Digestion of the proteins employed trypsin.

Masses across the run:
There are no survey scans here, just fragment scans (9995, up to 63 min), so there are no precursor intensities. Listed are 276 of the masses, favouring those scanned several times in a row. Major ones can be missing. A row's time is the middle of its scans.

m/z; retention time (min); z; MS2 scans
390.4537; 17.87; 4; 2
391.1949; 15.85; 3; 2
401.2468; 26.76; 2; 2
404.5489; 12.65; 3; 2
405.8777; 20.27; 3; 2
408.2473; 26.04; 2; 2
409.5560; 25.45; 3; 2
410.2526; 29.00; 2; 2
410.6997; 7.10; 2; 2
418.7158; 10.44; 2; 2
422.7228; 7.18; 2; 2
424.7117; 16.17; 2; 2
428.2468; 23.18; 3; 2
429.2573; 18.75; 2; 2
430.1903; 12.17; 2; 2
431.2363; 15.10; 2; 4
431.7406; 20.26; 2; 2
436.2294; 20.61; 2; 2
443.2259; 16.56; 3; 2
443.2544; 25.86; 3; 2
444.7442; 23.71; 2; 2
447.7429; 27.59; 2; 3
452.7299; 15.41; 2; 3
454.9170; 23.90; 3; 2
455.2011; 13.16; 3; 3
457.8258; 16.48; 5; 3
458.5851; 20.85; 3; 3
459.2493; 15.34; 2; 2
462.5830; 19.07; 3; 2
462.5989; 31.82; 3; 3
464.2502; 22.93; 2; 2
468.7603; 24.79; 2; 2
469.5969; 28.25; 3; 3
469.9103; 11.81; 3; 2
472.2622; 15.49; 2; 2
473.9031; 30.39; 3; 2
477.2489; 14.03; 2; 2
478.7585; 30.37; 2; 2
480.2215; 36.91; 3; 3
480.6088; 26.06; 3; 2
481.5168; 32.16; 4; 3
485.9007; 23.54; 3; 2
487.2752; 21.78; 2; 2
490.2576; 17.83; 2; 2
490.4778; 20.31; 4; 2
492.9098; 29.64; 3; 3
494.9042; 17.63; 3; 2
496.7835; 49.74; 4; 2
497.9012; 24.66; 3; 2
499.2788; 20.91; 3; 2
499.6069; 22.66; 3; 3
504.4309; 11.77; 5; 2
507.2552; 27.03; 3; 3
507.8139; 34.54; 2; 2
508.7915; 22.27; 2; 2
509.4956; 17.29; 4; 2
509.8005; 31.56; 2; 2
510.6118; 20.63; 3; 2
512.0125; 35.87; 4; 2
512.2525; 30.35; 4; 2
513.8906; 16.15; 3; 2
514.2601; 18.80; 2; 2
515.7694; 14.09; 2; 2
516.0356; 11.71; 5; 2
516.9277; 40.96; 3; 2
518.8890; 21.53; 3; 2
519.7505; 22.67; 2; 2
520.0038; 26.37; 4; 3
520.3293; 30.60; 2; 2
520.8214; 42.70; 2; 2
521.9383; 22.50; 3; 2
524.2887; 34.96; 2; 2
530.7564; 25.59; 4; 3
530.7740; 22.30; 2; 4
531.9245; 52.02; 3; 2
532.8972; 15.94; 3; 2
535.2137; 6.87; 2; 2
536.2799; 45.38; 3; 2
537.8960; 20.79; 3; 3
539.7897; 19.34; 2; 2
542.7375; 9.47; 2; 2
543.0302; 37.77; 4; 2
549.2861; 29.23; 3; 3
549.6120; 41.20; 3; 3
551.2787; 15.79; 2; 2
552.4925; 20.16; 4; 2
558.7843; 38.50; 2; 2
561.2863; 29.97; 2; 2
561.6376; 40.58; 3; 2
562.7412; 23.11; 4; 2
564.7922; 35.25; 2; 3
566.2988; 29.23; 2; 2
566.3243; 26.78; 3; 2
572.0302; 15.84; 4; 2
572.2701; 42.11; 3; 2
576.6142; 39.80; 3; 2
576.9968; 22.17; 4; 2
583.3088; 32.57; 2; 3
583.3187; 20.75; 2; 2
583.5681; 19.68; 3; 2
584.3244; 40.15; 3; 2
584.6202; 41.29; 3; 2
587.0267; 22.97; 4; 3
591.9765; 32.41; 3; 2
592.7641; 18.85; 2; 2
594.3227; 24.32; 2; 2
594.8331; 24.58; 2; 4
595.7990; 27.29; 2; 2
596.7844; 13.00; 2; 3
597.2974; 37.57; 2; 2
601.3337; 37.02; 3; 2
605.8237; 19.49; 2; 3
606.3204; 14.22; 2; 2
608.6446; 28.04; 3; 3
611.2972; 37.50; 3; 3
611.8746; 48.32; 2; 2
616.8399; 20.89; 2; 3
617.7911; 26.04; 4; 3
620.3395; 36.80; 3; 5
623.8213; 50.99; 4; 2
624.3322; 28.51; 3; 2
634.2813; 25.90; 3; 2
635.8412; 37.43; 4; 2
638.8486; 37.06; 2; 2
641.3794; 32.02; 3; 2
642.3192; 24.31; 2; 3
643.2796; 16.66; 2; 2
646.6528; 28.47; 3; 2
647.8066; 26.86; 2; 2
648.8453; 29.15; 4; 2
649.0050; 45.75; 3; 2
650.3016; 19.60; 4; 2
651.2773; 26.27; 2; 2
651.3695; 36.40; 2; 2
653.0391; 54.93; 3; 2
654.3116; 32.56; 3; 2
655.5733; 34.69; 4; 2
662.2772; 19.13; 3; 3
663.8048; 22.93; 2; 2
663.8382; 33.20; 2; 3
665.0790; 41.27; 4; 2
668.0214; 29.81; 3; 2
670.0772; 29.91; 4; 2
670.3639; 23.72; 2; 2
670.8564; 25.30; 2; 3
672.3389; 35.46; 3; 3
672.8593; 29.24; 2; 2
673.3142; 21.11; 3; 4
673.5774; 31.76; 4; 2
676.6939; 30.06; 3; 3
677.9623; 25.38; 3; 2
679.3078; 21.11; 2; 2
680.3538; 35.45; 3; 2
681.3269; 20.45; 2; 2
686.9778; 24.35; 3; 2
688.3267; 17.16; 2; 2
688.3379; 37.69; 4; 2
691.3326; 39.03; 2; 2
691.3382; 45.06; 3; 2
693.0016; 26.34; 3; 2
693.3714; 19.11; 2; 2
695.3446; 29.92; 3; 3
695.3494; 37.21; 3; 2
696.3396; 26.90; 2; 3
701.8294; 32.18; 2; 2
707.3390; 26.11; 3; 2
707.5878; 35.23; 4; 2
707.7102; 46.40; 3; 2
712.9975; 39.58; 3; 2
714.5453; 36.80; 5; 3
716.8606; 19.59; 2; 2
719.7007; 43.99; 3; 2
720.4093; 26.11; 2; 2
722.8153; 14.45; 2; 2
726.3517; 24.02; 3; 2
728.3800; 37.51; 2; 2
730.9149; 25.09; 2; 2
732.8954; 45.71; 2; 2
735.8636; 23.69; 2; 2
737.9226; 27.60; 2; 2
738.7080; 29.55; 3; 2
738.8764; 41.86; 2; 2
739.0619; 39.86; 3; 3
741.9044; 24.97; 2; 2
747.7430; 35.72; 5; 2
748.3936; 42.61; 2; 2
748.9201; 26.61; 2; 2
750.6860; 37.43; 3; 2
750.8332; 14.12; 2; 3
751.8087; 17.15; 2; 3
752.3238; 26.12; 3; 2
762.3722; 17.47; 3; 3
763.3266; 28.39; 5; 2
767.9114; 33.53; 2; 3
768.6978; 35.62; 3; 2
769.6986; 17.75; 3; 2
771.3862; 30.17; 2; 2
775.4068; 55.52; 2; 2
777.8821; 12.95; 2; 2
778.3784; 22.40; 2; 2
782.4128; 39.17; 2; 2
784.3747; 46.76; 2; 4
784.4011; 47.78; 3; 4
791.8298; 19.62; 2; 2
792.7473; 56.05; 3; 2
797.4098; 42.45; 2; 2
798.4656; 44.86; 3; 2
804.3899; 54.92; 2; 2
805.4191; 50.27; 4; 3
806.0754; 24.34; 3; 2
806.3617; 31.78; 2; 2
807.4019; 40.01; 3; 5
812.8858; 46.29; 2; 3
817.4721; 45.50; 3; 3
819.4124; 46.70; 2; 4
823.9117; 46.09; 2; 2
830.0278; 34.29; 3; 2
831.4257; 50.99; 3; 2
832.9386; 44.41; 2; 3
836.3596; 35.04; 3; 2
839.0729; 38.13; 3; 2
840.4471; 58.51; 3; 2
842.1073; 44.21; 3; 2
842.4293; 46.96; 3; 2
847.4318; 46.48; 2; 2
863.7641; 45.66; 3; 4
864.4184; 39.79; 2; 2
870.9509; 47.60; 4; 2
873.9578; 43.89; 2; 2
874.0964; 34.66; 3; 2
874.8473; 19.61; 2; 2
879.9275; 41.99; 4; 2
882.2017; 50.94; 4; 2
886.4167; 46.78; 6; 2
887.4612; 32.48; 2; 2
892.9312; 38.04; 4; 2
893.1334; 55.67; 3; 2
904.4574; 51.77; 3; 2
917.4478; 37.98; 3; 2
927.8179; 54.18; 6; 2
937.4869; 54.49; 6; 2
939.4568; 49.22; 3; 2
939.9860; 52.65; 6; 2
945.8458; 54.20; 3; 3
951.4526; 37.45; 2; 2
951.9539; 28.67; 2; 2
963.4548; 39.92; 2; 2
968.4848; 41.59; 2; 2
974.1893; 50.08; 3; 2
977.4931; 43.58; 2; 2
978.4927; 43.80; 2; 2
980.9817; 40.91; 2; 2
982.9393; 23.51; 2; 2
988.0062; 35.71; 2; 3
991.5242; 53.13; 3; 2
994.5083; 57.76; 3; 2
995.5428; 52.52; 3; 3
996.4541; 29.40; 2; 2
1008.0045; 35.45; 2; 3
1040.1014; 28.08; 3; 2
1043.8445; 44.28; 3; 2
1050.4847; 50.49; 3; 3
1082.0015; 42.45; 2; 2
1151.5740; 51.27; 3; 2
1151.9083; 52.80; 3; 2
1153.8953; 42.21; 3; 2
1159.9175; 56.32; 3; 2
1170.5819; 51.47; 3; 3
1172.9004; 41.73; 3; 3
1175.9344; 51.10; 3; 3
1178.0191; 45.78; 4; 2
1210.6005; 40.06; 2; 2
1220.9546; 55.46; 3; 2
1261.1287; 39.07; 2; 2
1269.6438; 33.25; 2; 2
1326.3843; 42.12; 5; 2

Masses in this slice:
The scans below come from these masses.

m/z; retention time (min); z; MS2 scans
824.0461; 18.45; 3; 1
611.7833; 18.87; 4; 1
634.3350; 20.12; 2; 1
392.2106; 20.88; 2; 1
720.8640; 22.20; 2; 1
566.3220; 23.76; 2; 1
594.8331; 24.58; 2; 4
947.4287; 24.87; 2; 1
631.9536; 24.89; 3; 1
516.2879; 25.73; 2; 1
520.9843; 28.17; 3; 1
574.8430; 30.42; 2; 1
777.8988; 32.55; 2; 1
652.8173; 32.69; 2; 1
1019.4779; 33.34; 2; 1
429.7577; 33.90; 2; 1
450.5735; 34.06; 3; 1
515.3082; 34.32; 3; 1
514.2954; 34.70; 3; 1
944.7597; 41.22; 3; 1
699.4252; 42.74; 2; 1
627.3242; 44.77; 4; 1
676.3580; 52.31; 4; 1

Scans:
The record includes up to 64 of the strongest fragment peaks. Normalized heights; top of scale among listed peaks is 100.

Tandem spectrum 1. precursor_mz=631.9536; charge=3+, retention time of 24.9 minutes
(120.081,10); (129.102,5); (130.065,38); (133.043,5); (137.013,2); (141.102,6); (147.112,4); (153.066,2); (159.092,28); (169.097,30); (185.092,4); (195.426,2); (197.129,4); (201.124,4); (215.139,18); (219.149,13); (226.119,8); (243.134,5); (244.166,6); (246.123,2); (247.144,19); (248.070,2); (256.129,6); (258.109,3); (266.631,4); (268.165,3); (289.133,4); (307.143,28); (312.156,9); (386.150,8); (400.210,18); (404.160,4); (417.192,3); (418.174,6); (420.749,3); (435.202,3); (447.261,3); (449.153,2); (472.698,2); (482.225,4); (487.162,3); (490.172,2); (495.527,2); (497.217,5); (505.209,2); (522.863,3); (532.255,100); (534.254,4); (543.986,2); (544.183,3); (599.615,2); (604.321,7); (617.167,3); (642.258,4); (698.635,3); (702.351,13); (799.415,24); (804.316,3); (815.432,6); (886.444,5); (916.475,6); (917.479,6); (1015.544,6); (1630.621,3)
Annotation: 147.112: y1, 307.143: y2, 435.202: y3, 532.255: y4, 266.631: y4++, 799.415: y7, 400.210: y7++, 886.444: y8, 243.134: b2, 129.102: y1-H2O, 289.133: y2-H2O, 417.192: y3-H2O, 418.174: y3-NH3, 312.156: b3-H2O, 804.316: b8-H2O, 215.139: a2, 141.102: int PA-CO, 169.097: int PA, 185.092: int SP, 197.129: int VP, 201.124: int LS, 226.119: int PQ, 248.070: int SC[Carbamidomethyl], 256.129: int SPA, 268.165: int PAV, 386.150: int PQC[Carbamidomethyl], 133.043: immonium C(cam), 159.092: immonium W
Candidates, best first:
1. ELSC[Carbamidomethyl]TSSGWSPAVPQC[Carbamidomethyl]K: confident, 99%

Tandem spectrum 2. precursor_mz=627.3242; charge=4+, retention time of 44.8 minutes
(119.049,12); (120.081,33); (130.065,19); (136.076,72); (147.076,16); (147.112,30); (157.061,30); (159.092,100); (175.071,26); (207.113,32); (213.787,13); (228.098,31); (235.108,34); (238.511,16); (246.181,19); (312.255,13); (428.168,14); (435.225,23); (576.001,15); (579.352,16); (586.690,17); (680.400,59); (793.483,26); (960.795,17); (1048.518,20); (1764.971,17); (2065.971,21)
Annotation: 147.112: y1, 246.181: y2, 579.352: y5, 680.400: y6, 793.483: y7, 175.071: b2, 157.061: b2-H2O, 228.098: b3-H2O, 147.076: a2, 207.113: int AY-CO, 235.108: int AY, 435.225: int TAYV, 120.081: immonium F, 136.076: immonium Y, 159.092: immonium W
Candidates, best first:
1. SSAYAAFQYRPPSTWLTAYVVK: fairly confident, 90%

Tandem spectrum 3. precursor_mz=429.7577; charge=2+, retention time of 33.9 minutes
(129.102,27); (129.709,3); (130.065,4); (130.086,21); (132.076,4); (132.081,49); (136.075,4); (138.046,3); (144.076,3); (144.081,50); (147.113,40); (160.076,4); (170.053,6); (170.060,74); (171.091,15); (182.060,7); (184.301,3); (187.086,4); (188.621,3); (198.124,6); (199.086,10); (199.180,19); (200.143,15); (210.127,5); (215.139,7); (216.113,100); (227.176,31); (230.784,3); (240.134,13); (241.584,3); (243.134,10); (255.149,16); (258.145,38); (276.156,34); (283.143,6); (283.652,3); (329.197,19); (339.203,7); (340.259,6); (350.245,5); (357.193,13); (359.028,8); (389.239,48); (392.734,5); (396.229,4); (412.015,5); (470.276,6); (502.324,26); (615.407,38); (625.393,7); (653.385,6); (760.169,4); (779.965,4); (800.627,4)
Annotation: no ion series assigned
Candidates, best first: unassigned

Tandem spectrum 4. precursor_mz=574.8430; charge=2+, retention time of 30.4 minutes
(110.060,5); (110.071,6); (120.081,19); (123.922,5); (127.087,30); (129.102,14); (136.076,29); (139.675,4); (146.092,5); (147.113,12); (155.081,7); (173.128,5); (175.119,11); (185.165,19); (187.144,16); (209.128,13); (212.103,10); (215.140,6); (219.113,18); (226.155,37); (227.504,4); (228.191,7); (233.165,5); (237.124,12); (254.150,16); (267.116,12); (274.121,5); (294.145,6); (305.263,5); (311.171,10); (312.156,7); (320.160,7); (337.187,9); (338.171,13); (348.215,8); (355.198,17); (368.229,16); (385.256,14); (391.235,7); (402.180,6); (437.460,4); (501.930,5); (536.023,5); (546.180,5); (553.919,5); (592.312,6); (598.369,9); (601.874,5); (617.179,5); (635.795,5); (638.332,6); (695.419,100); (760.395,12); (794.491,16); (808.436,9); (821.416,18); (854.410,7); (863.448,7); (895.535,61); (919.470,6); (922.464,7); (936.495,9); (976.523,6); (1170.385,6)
Annotation: 175.119: y1, 385.256: y3, 598.369: y5, 695.419: y6, 348.215: y6++, 794.491: y7, 895.535: y8, 155.081: b1, 254.150: b2, 355.198: b3, 368.229: y3-NH3, 237.124: b2-NH3, 337.187: b3-H2O, 338.171: b3-NH3, 127.087: a1, 226.155: a2, 212.103: int PN, 311.171: int VPN
Candidates, best first:
1. [Delta:H(2)C(2)]-QVTVPNVPIR: fairly confident, 85%

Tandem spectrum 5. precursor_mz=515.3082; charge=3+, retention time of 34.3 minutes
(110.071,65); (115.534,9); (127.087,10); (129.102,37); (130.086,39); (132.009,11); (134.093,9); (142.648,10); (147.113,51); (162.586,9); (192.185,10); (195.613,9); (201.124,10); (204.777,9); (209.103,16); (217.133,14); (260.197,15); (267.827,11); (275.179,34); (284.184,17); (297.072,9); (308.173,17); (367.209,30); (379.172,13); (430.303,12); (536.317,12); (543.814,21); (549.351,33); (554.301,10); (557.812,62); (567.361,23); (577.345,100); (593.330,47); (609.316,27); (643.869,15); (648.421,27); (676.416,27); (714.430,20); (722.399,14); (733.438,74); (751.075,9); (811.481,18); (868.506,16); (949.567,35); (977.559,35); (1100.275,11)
Annotation: 147.113: y1, 260.197: y2, 430.303: y4, 567.361: y5, 284.184: y5++, 714.430: y6, 811.481: y7, 868.506: y8, 367.209: b3, 577.345: b5, 676.416: b6, 733.438: b7, 977.559: b9, 557.812: b10++, 593.330: b11++, 129.102: y1-H2O, 130.086: y1-NH3, 549.351: a5, 648.421: a6, 949.567: a9, 209.103: int HA, 308.173: int HAV, 110.071: immonium H
Candidates, best first:
1. [Gln->pyro-Glu]-QVRPIVGPFHAVLK: confident, 99%

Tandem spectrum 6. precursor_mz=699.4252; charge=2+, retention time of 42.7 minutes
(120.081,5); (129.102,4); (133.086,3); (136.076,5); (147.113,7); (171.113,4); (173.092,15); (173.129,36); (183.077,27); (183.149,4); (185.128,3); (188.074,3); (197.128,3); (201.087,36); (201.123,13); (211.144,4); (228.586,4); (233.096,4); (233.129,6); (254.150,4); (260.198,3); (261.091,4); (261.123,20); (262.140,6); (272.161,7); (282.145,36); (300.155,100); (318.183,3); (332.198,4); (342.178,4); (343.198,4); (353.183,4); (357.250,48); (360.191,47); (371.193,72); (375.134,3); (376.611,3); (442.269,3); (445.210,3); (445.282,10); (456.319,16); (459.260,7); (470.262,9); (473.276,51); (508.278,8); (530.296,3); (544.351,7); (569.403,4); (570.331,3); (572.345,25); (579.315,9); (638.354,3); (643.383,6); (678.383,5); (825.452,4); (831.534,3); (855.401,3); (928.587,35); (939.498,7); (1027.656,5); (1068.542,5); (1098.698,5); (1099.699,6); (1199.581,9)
Annotation: 147.113: y1, 260.198: y2, 357.250: y3, 456.319: y4, 569.403: y5, 831.534: y7, 928.587: y8, 1027.656: y9, 1098.698: y10, 201.087: b2, 300.155: b3, 371.193: b4, 470.262: b5, 129.102: y1-H2O, 183.077: b2-H2O, 282.145: b3-H2O, 353.183: b4-H2O, 173.092: a2, 272.161: a3, 343.198: a4, 442.269: a5, 171.113: int VA, 183.149: int PL-CO, 197.128: int VP, 211.144: int PL, 233.129: int PY-CO, 261.123: int PY, 360.191: int VPY, 459.260: int VPYV, 473.276: int PYVI, 572.345: int PYVIV, 136.076: immonium Y
Candidates, best first:
1. [Delta:H(2)C(2)]-SSVAVPYVIVPLK: fairly confident, 85%

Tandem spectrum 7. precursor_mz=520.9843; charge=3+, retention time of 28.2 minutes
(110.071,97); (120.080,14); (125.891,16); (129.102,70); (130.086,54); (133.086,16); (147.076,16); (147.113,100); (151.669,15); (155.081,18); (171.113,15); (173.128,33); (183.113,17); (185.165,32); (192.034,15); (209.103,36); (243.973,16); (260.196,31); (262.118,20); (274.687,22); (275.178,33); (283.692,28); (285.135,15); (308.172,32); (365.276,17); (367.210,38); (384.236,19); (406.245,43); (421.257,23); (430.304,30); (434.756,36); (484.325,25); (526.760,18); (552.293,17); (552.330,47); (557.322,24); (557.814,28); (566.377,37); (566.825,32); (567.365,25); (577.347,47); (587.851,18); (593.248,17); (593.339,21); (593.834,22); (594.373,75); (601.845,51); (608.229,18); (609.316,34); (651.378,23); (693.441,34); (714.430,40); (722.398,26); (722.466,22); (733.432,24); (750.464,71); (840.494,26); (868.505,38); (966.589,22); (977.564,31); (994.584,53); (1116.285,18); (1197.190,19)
Against scan 5, this peptide measures about 17.03 Da heavier. Shared peaks include scan 5's y1, y2, y4, y5, y6 and y8. Moved by the same mass: that scan's b3 to 384.236, b5 to 594.373, b6 to 693.441, b7 to 750.464, b9 to 994.584.
Annotation: 147.113: y1, 260.196: y2, 430.304: y4, 567.365: y5, 714.430: y6, 406.245: y7++, 868.505: y8, 434.756: y8++, 384.236: b3, 594.373: b5, 693.441: b6, 750.464: b7, 994.584: b9, 601.845: b11++, 651.378: b12++, 129.102: y1-H2O, 130.086: y1-NH3, 367.210: b3-NH3, 577.347: b5-NH3, 733.432: b7-NH3, 977.564: b9-NH3, 557.322: b10-H2O++, 557.814: b10-NH3++, 566.377: a5, 722.466: a7, 966.589: a9, 155.081: int GP, 171.113: int AV, 209.103: int HA, 285.135: int FH, 308.172: int HAV, 421.257: int HAVL, 552.293: int PFHAV, 110.071: immonium H, 120.080: immonium F
Candidates, best first:
1. QVRPIVGPFHAVLK: confident, 99%

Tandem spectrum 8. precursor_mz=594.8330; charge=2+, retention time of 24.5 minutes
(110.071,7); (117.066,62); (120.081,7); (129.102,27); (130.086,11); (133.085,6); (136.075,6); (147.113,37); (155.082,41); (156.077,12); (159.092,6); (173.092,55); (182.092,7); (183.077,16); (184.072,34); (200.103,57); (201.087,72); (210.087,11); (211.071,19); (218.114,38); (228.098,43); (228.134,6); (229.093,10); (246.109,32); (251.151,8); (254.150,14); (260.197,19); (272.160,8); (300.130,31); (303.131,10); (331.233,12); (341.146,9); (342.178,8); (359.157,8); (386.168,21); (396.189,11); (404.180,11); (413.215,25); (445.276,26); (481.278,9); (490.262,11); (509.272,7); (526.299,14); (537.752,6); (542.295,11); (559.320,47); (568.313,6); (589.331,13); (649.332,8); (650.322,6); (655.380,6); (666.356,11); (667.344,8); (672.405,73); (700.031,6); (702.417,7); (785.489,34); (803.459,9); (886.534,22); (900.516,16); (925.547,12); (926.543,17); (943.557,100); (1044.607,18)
Annotation: 147.113: y1, 260.197: y2, 331.233: y3, 445.276: y4, 559.320: y5, 672.405: y6, 785.489: y7, 886.534: y8, 943.557: y9, 1044.607: y10, 246.109: b2, 303.131: b3, 404.180: b4, 129.102: y1-H2O, 130.086: y1-NH3, 542.295: y5-NH3, 655.380: y6-NH3, 925.547: y9-H2O, 228.098: b2-H2O, 386.168: b4-H2O, 117.066: a1, 218.114: a2, 228.134: int LN, 229.093: int NN, 254.150: int GTL-H2O, 272.160: int GTL, 300.130: int NNA, 342.178: int LNN, 413.215: int LNNA
Candidates, best first:
1. [Carbamidomethyl]-STGTLLNNAIK: fairly confident, 85%

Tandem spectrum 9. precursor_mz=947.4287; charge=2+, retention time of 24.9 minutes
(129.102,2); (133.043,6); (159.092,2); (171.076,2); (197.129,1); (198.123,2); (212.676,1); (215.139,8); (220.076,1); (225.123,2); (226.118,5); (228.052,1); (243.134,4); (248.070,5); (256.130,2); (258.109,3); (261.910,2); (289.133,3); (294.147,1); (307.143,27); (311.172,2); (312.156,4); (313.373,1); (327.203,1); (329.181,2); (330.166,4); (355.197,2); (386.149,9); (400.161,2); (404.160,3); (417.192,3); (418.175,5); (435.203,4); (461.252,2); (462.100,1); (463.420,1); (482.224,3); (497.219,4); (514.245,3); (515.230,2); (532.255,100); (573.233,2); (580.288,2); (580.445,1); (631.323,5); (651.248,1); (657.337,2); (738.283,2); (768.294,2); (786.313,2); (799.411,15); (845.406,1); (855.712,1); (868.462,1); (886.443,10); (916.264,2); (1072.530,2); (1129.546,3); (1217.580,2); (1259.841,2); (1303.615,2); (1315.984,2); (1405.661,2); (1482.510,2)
Same neutral mass as scan 1, in a different charge state and at about the same time. The peaks in common include that scan's b2, y2, y3, y4, y7 and y8.
Annotation: 307.143: y2, 435.203: y3, 532.255: y4, 631.323: y5, 799.411: y7, 886.443: y8, 1072.530: y9, 1129.546: y10, 1303.615: y12, 243.134: b2, 330.166: b3, 129.102: y1-H2O, 289.133: y2-H2O, 417.192: y3-H2O, 418.175: y3-NH3, 514.245: y4-H2O, 515.230: y4-NH3, 225.123: b2-H2O, 312.156: b3-H2O, 573.233: b5-H2O, 215.139: a2, 197.129: int VP, 198.123: int PQ-CO, 220.076: int SC[Carbamidomethyl]-CO, 226.118: int PQ, 248.070: int SC[Carbamidomethyl], 256.130: int SPA, 355.197: int SPAV, 386.149: int PQC[Carbamidomethyl], 133.043: immonium C(cam), 159.092: immonium W
Candidates, best first:
1. ELSC[Carbamidomethyl]TSSGWSPAVPQC[Carbamidomethyl]K: confident, 99%

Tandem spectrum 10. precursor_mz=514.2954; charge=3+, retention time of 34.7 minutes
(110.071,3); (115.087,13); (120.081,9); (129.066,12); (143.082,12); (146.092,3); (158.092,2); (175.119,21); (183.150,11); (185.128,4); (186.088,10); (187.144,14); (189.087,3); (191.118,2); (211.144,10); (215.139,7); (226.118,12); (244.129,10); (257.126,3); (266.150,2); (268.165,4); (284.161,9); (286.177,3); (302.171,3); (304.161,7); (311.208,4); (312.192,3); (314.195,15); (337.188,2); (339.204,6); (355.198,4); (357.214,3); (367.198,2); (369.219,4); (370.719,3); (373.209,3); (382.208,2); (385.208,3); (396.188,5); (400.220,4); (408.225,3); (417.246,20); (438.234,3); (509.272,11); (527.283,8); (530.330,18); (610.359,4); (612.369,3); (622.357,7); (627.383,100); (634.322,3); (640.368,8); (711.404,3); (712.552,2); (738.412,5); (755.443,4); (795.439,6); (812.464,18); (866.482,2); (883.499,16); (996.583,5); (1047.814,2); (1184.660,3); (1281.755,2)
Annotation: 175.119: y1, 304.161: y2, 417.246: y3, 530.330: y4, 627.383: y5, 314.195: y5++, 755.443: y6, 812.464: y7, 883.499: y8, 996.583: y9, 1184.660: y11, 143.082: b2, 244.129: b3, 357.214: b4, 158.092: y1-NH3, 400.220: y3-NH3, 610.359: y5-NH3, 738.412: y6-NH3, 369.219: y6-H2O++, 795.439: y7-NH3, 226.118: b3-H2O, 339.204: b4-H2O, 527.283: b6-H2O, 640.368: b7-H2O, 711.404: b8-H2O, 115.087: a2, 129.066: int AG, 183.150: int PL-CO, 185.128: int LA, 186.088: int GQ, 187.144: int TL-CO, 189.087: int ST, 211.144: int PL, 215.139: int TL, 257.126: int AGQ, 268.165: int ATL-H2O, 284.161: int TLS-H2O, 286.177: int ATL, 302.171: int TLS, 373.209: int ATLS
Candidates, best first:
1. AATLSTLAGQPLLER: confident, 99%

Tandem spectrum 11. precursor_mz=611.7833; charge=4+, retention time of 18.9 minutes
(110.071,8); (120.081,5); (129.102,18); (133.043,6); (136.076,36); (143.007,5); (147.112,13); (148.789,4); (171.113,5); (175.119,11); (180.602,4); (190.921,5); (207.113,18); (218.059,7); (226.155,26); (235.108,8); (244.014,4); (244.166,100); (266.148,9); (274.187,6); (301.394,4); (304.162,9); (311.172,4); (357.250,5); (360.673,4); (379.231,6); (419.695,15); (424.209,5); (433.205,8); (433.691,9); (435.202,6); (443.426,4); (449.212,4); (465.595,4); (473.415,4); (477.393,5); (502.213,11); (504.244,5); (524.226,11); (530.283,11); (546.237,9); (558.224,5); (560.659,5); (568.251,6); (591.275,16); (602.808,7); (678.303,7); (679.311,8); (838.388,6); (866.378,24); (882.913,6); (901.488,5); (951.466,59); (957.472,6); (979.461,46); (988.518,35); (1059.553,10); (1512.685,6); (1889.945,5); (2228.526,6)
Annotation: 175.119: y1, 304.162: y2, 433.205: y3, 504.244: y4, 591.275: y5, 678.303: y6, 171.113: b2, 546.237: b5, 110.071: immonium H, 133.043: immonium C(cam), 679.311: y6 M+1
Candidates, best first:
1. IGC[Carbamidomethyl]SQPPQIDHGTISSSSSAEER selected as M+1: fairly confident, 85%

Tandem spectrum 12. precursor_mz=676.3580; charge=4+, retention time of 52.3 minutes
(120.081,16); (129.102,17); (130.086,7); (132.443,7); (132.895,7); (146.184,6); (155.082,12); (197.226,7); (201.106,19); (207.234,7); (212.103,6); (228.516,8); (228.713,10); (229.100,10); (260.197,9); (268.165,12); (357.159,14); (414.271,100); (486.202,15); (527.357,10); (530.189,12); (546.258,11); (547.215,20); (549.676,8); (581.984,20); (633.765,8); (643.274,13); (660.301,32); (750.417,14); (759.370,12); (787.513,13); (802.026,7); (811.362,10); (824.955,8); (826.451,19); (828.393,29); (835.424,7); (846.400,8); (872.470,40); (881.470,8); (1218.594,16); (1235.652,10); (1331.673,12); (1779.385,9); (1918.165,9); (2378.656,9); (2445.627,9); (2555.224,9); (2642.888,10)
Annotation: 260.197: y2, 414.271: y4, 527.357: y5, 787.513: y7, 872.470: y15++, 581.984: y15+++, 212.103: b2, 547.215: b5, 660.301: b6, 759.370: b7, 846.400: b8, 129.102: y1-H2O, 130.086: y1-NH3, 530.189: b5-NH3, 643.274: b6-NH3, 828.393: b8-H2O, 155.082: int PG, 201.106: int PM-CO, 229.100: int PM, 268.165: int IPG, 357.159: int PMQ, 486.202: int PMQE, 546.258: int PN[Deamidated]GYL, 120.081: immonium F
Candidates, best first:
1. NPN[Deamidated]GYLVSIPMQELDDKFIIPGLK: fairly confident, 85%

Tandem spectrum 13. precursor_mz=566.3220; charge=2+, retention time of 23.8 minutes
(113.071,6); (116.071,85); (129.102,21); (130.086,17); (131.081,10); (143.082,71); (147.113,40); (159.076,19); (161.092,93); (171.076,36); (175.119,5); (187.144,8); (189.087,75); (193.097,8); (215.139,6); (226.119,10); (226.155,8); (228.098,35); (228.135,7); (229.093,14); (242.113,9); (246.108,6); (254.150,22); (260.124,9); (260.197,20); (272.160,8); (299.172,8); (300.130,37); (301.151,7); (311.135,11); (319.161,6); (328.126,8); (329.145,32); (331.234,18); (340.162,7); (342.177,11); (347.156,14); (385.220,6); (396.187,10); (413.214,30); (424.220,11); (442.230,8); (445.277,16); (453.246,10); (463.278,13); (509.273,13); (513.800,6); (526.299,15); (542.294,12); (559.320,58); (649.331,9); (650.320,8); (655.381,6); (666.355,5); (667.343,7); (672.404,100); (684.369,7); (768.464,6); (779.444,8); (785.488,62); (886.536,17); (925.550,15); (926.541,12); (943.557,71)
Against scan 8, the neutral mass is about 57.02 Da lighter. Shared peaks include scan 8's y2, y3, y4, y5, y6, y7, y8 and y9. Moved by the same mass: that scan's b2 to 189.087, b3 to 246.108, b4 to 347.156.
Annotation: 147.113: y1, 260.197: y2, 331.234: y3, 445.277: y4, 559.320: y5, 672.404: y6, 785.488: y7, 886.536: y8, 943.557: y9, 189.087: b2, 246.108: b3, 347.156: b4, 129.102: y1-H2O, 130.086: y1-NH3, 542.294: y5-NH3, 655.381: y6-NH3, 768.464: y7-NH3, 925.550: y9-H2O, 463.278: y9-H2O++, 513.800: y10-H2O++, 171.076: b2-H2O, 228.098: b3-H2O, 329.145: b4-H2O, 442.230: b5-H2O, 161.092: a2, 319.161: a4, 131.081: int TG-CO, 159.076: int TG, 187.144: int TL-CO, 215.139: int TL, 228.135: int LN, 229.093: int NN, 242.113: int TGT-H2O, 254.150: int GTL-H2O, 260.124: int TGT, 272.160: int GTL, 299.172: int NAI, 300.130: int NNA, 342.177: int LNN, 413.214: int LNNA
Candidates, best first:
1. STGTLLNNAIK: confident, 99%

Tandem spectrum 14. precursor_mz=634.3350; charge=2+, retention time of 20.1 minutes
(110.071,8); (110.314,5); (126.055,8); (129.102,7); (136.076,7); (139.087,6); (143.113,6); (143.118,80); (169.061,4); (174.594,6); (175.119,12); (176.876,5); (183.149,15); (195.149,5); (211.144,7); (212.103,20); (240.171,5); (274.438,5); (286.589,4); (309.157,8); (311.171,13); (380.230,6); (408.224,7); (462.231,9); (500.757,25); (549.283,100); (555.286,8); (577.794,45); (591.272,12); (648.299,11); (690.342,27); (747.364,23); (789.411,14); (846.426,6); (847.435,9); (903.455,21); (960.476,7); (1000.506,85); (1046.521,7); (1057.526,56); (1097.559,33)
Annotation: 175.119: y1, 462.231: y4, 591.272: y5, 690.342: y6, 789.411: y7, 903.455: y8, 1000.506: y9, 500.757: y9++, 1097.559: y10, 549.283: y10++, 143.118: a1, 240.171: a2, 212.103: int PN, 309.157: int PPN, 311.171: int PNV, 408.224: int PPNV
Candidates, best first:
1. [Carbamidomethyl]-LPPNVVEESAR: leaning, 75%

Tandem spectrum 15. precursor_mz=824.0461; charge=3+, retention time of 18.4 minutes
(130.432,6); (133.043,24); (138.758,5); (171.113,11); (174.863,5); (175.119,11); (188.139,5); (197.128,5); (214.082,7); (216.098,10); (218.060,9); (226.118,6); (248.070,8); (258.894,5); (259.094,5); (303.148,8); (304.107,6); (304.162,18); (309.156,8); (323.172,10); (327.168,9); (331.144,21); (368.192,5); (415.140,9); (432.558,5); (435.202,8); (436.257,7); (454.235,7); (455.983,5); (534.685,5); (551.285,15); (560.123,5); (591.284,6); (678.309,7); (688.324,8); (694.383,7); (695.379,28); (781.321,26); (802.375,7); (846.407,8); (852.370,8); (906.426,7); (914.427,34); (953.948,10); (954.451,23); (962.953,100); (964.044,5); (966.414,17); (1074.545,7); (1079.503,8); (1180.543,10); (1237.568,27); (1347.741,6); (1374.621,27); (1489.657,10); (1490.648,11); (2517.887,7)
Annotation: 175.119: y1, 304.162: y2, 678.309: y6, 852.370: y8, 966.414: y9, 1079.503: y10, 1180.543: y11, 1237.568: y12, 1374.621: y13, 1489.657: y14, 914.427: y17++, 962.953: y18++, 171.113: b2, 331.144: b3, 953.948: y18-H2O++, 954.451: y18-NH3++, 303.148: a3, 216.098: int SQ, 218.060: int GC[Carbamidomethyl], 226.118: int QP, 248.070: int C[Carbamidomethyl]S, 259.094: int EE, 323.172: int QPP, 436.257: int PPQI, 551.285: int PPQID, 133.043: immonium C(cam)
Candidates, best first:
1. IGC[Carbamidomethyl]SQPPQIDHGTINSSSSAEER: confident, 99%

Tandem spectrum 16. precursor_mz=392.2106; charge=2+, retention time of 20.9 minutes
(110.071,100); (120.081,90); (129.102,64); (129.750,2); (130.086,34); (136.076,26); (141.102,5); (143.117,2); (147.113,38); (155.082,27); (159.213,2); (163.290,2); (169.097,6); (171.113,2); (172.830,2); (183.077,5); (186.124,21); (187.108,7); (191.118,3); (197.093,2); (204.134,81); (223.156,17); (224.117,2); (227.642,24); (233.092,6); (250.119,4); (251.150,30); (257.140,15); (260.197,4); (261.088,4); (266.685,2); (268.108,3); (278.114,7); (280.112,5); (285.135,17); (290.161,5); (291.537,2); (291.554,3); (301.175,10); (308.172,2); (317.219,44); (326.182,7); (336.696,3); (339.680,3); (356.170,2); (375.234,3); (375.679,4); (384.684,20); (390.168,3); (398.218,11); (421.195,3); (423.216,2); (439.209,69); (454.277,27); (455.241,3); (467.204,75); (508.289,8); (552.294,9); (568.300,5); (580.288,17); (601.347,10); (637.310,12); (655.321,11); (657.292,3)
Annotation: no ion series assigned
Candidates, best first: none found

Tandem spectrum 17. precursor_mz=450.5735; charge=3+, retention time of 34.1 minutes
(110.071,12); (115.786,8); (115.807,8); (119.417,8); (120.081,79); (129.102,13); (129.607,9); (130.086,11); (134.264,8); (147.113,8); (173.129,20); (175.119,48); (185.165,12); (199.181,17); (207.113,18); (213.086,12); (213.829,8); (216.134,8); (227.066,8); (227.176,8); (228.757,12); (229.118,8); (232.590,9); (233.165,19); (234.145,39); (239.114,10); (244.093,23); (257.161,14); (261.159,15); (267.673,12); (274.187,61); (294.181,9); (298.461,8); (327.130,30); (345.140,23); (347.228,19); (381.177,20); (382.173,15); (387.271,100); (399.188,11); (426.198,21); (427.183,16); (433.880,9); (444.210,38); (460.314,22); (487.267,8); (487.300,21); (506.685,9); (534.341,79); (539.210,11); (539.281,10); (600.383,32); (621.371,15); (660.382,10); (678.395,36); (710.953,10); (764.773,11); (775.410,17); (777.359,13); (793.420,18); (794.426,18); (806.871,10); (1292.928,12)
Annotation: 175.119: y1, 274.187: y2, 387.271: y3, 534.341: y4, 267.673: y4++, 621.371: y5, 678.395: y6, 793.420: y7, 244.093: b2, 345.140: b3, 444.210: b4, 257.161: y2-NH3, 660.382: y6-H2O, 775.410: y7-H2O, 227.066: b2-NH3, 327.130: b3-H2O, 426.198: b4-H2O, 427.183: b4-NH3, 539.281: b5-H2O, 229.118: int ID, 233.165: int FI-CO, 261.159: int FI, 120.081: immonium F, 794.426: y7 M+1
Candidates, best first:
1. QDTVIDGSFIVR: tentative, 50%
2. QDTVLDGSFIVR: tentative, 50%
The sequence fits with Ile and with Leu.

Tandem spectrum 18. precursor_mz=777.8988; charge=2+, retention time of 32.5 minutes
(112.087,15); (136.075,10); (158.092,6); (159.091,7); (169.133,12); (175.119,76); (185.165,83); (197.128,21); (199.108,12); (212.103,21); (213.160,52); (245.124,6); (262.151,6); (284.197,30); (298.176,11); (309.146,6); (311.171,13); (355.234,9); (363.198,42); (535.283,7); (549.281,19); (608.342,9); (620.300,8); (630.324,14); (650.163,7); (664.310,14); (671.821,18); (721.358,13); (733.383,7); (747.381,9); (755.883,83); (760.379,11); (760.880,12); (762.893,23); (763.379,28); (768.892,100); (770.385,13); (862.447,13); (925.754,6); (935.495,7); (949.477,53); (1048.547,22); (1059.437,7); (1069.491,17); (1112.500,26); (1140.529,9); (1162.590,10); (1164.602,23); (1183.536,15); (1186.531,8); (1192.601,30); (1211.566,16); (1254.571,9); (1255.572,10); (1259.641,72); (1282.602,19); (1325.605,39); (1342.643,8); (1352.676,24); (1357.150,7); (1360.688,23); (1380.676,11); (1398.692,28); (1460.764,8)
Annotation: no ion series assigned
Candidates, best first: unknown

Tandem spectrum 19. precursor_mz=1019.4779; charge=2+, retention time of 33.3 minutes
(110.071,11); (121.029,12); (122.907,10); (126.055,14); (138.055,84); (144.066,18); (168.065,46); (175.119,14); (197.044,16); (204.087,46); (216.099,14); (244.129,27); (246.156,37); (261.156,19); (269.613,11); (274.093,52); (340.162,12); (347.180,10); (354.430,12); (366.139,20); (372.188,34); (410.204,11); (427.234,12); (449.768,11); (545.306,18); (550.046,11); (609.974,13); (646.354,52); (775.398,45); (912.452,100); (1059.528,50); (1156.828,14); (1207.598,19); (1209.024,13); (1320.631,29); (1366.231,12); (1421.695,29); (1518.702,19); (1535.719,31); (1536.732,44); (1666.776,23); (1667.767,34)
Annotation: 175.119: y1, 246.156: y2, 545.306: y5, 646.354: y6, 775.398: y7, 912.452: y8, 1059.528: y9, 1320.631: y11, 1421.695: y12, 1535.719: y13, 1666.776: y14, 244.129: b3, 372.188: b4, 1518.702: y13-NH3, 216.099: int NT, 110.071: immonium H, 1536.732: y13 M+1, 1667.767: y14 M+1
Candidates, best first:
1. SGVQMNTNFFHETGLEAR: confident, 99%

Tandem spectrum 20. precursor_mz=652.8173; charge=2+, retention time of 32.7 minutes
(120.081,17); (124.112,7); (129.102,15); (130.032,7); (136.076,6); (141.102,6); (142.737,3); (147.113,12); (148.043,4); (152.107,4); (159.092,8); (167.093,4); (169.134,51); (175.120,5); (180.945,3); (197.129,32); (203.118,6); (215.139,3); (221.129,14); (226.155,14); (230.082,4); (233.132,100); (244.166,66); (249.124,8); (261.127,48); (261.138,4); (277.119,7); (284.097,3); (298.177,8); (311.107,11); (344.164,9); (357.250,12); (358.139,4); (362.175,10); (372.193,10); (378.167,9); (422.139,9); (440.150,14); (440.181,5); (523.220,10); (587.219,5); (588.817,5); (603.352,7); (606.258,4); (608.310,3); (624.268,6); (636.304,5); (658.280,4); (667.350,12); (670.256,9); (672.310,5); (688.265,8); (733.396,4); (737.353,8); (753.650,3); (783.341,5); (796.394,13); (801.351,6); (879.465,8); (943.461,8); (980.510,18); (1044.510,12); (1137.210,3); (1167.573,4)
Annotation: 147.113: y1, 244.166: y2, 357.250: y3, 667.350: y5, 796.394: y6, 943.461: y7, 1044.510: y8, 261.127: b2, 362.175: b3, 801.351: b6, 129.102: y1-H2O, 226.155: y2-H2O, 603.352: y5-CH4SO, 879.465: y7-CH4SO, 980.510: y8-CH4SO, 197.129: b2-CH4SO, 298.177: b3-CH4SO, 344.164: b3-H2O, 737.353: b6-CH4SO, 783.341: b6-H2O, 233.132: a2, 215.139: int LT, 221.129: int TF-CO, 249.124: int TF, 277.119: int FE, 311.107: int YM[Oxidation], 378.167: int TFE, 422.139: int EYM[Oxidation]-H2O, 440.150: int EYM[Oxidation], 440.181: int FEY, 587.219: int FEYM[Oxidation], 120.081: immonium F, 136.076: immonium Y
Candidates, best first:
1. M[Oxidation]LTFEYM[Oxidation]IPK: confident, 99%

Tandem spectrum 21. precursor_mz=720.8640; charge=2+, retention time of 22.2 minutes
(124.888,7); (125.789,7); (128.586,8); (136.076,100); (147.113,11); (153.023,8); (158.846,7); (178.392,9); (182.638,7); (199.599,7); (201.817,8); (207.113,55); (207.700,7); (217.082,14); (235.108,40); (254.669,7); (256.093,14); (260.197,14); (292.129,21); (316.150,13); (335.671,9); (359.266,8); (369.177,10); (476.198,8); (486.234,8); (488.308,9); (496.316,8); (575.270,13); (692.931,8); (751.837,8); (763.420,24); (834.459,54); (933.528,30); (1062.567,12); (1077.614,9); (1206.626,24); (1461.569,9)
Annotation: 147.113: y1, 260.197: y2, 359.266: y3, 488.308: y4, 763.420: y7, 834.459: y8, 933.528: y9, 1062.567: y10, 1206.626: y12, 235.108: b2, 292.129: b3, 207.113: a2, 217.082: int SE, 316.150: int SEV, 136.076: immonium Y
Candidates, best first:
1. YAGSEVASTSEVLK: confident, 99%

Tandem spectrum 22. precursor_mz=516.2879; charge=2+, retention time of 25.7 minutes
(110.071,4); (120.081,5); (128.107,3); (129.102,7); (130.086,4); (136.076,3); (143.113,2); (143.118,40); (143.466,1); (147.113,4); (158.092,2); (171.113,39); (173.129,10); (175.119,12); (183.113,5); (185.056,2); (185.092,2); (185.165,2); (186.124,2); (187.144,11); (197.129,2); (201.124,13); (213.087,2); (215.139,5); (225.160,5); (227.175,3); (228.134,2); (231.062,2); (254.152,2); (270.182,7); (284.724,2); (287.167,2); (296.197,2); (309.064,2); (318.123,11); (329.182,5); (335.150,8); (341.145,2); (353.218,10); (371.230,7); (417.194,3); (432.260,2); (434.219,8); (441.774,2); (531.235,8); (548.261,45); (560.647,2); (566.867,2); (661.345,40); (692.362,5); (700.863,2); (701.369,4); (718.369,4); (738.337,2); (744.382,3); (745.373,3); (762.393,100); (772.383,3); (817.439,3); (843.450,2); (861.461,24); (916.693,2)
Annotation: 175.119: y1, 335.150: y2, 434.219: y3, 548.261: y4, 661.345: y5, 762.393: y6, 861.461: y7, 171.113: b2, 270.182: b3, 371.230: b4, 158.092: y1-NH3, 318.123: y2-NH3, 417.194: y3-NH3, 531.235: y4-NH3, 744.382: y6-H2O, 745.373: y6-NH3, 843.450: y7-H2O, 353.218: b4-H2O, 143.118: a2, 173.129: int VT-CO, 183.113: int VT-H2O, 187.144: int TI-CO, 197.129: int TI-H2O, 201.124: int VT, 215.139: int TI, 228.134: int IN, 329.182: int TIN
Candidates, best first:
1. GLVTINVC[Carbamidomethyl]R: confident, 99%

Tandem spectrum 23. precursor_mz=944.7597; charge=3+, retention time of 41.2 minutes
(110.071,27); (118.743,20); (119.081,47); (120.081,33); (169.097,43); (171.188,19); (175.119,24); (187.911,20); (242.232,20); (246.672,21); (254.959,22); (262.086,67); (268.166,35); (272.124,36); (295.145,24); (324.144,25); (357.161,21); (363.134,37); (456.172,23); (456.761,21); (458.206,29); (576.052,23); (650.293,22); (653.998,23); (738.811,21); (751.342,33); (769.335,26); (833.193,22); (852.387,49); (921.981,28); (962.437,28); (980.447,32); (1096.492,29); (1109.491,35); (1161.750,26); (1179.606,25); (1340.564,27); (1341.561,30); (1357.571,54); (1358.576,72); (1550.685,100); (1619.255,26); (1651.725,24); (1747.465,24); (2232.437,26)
Annotation: 175.119: y1, 650.293: y5, 751.342: y6, 852.387: y7, 980.447: y8, 1109.491: y9, 1340.564: y11, 1550.685: y13, 262.086: b2, 363.134: b3, 962.437: y8-H2O, 458.206: b4-H2O, 295.145: int FF, 324.144: int WH, 110.071: immonium H, 120.081: immonium F, 1341.561: y11 M+1
Candidates, best first:
1. TC[Carbamidomethyl]TLFFSWHTPLAC[Carbamidomethyl]EQTTEC[Carbamidomethyl]SVR selected as M+1: confident, 99%

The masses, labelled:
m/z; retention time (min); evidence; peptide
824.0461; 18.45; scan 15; IGC[Carbamidomethyl]SQPPQIDHGTINSSSSAEER
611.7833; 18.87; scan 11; IGC[Carbamidomethyl]SQPPQIDHGTISSSSSAEER selected as M+1
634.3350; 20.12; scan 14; [Carbamidomethyl]-LPPNVVEESAR (uncertain)
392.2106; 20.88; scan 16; unknown
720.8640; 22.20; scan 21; YAGSEVASTSEVLK
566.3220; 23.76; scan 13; STGTLLNNAIK
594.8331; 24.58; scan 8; [Carbamidomethyl]-STGTLLNNAIK
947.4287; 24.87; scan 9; ELSC[Carbamidomethyl]TSSGWSPAVPQC[Carbamidomethyl]K
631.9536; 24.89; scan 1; ELSC[Carbamidomethyl]TSSGWSPAVPQC[Carbamidomethyl]K
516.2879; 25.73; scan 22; GLVTINVC[Carbamidomethyl]R
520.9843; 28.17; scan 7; QVRPIVGPFHAVLK
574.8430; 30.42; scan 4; [Delta:H(2)C(2)]-QVTVPNVPIR
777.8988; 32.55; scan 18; unknown
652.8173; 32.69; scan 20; M[Oxidation]LTFEYM[Oxidation]IPK
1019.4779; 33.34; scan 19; SGVQMNTNFFHETGLEAR
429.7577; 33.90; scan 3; unknown
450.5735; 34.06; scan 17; QDTVIDGSFIVR (I or L uncertain)
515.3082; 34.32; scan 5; [Gln->pyro-Glu]-QVRPIVGPFHAVLK
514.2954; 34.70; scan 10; AATLSTLAGQPLLER
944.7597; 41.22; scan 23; TC[Carbamidomethyl]TLFFSWHTPLAC[Carbamidomethyl]EQTTEC[Carbamidomethyl]SVR selected as M+1
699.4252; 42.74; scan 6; [Delta:H(2)C(2)]-SSVAVPYVIVPLK
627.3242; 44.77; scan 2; SSAYAAFQYRPPSTWLTAYVVK
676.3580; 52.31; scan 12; NPN[Deamidated]GYLVSIPMQELDDKFIIPGLK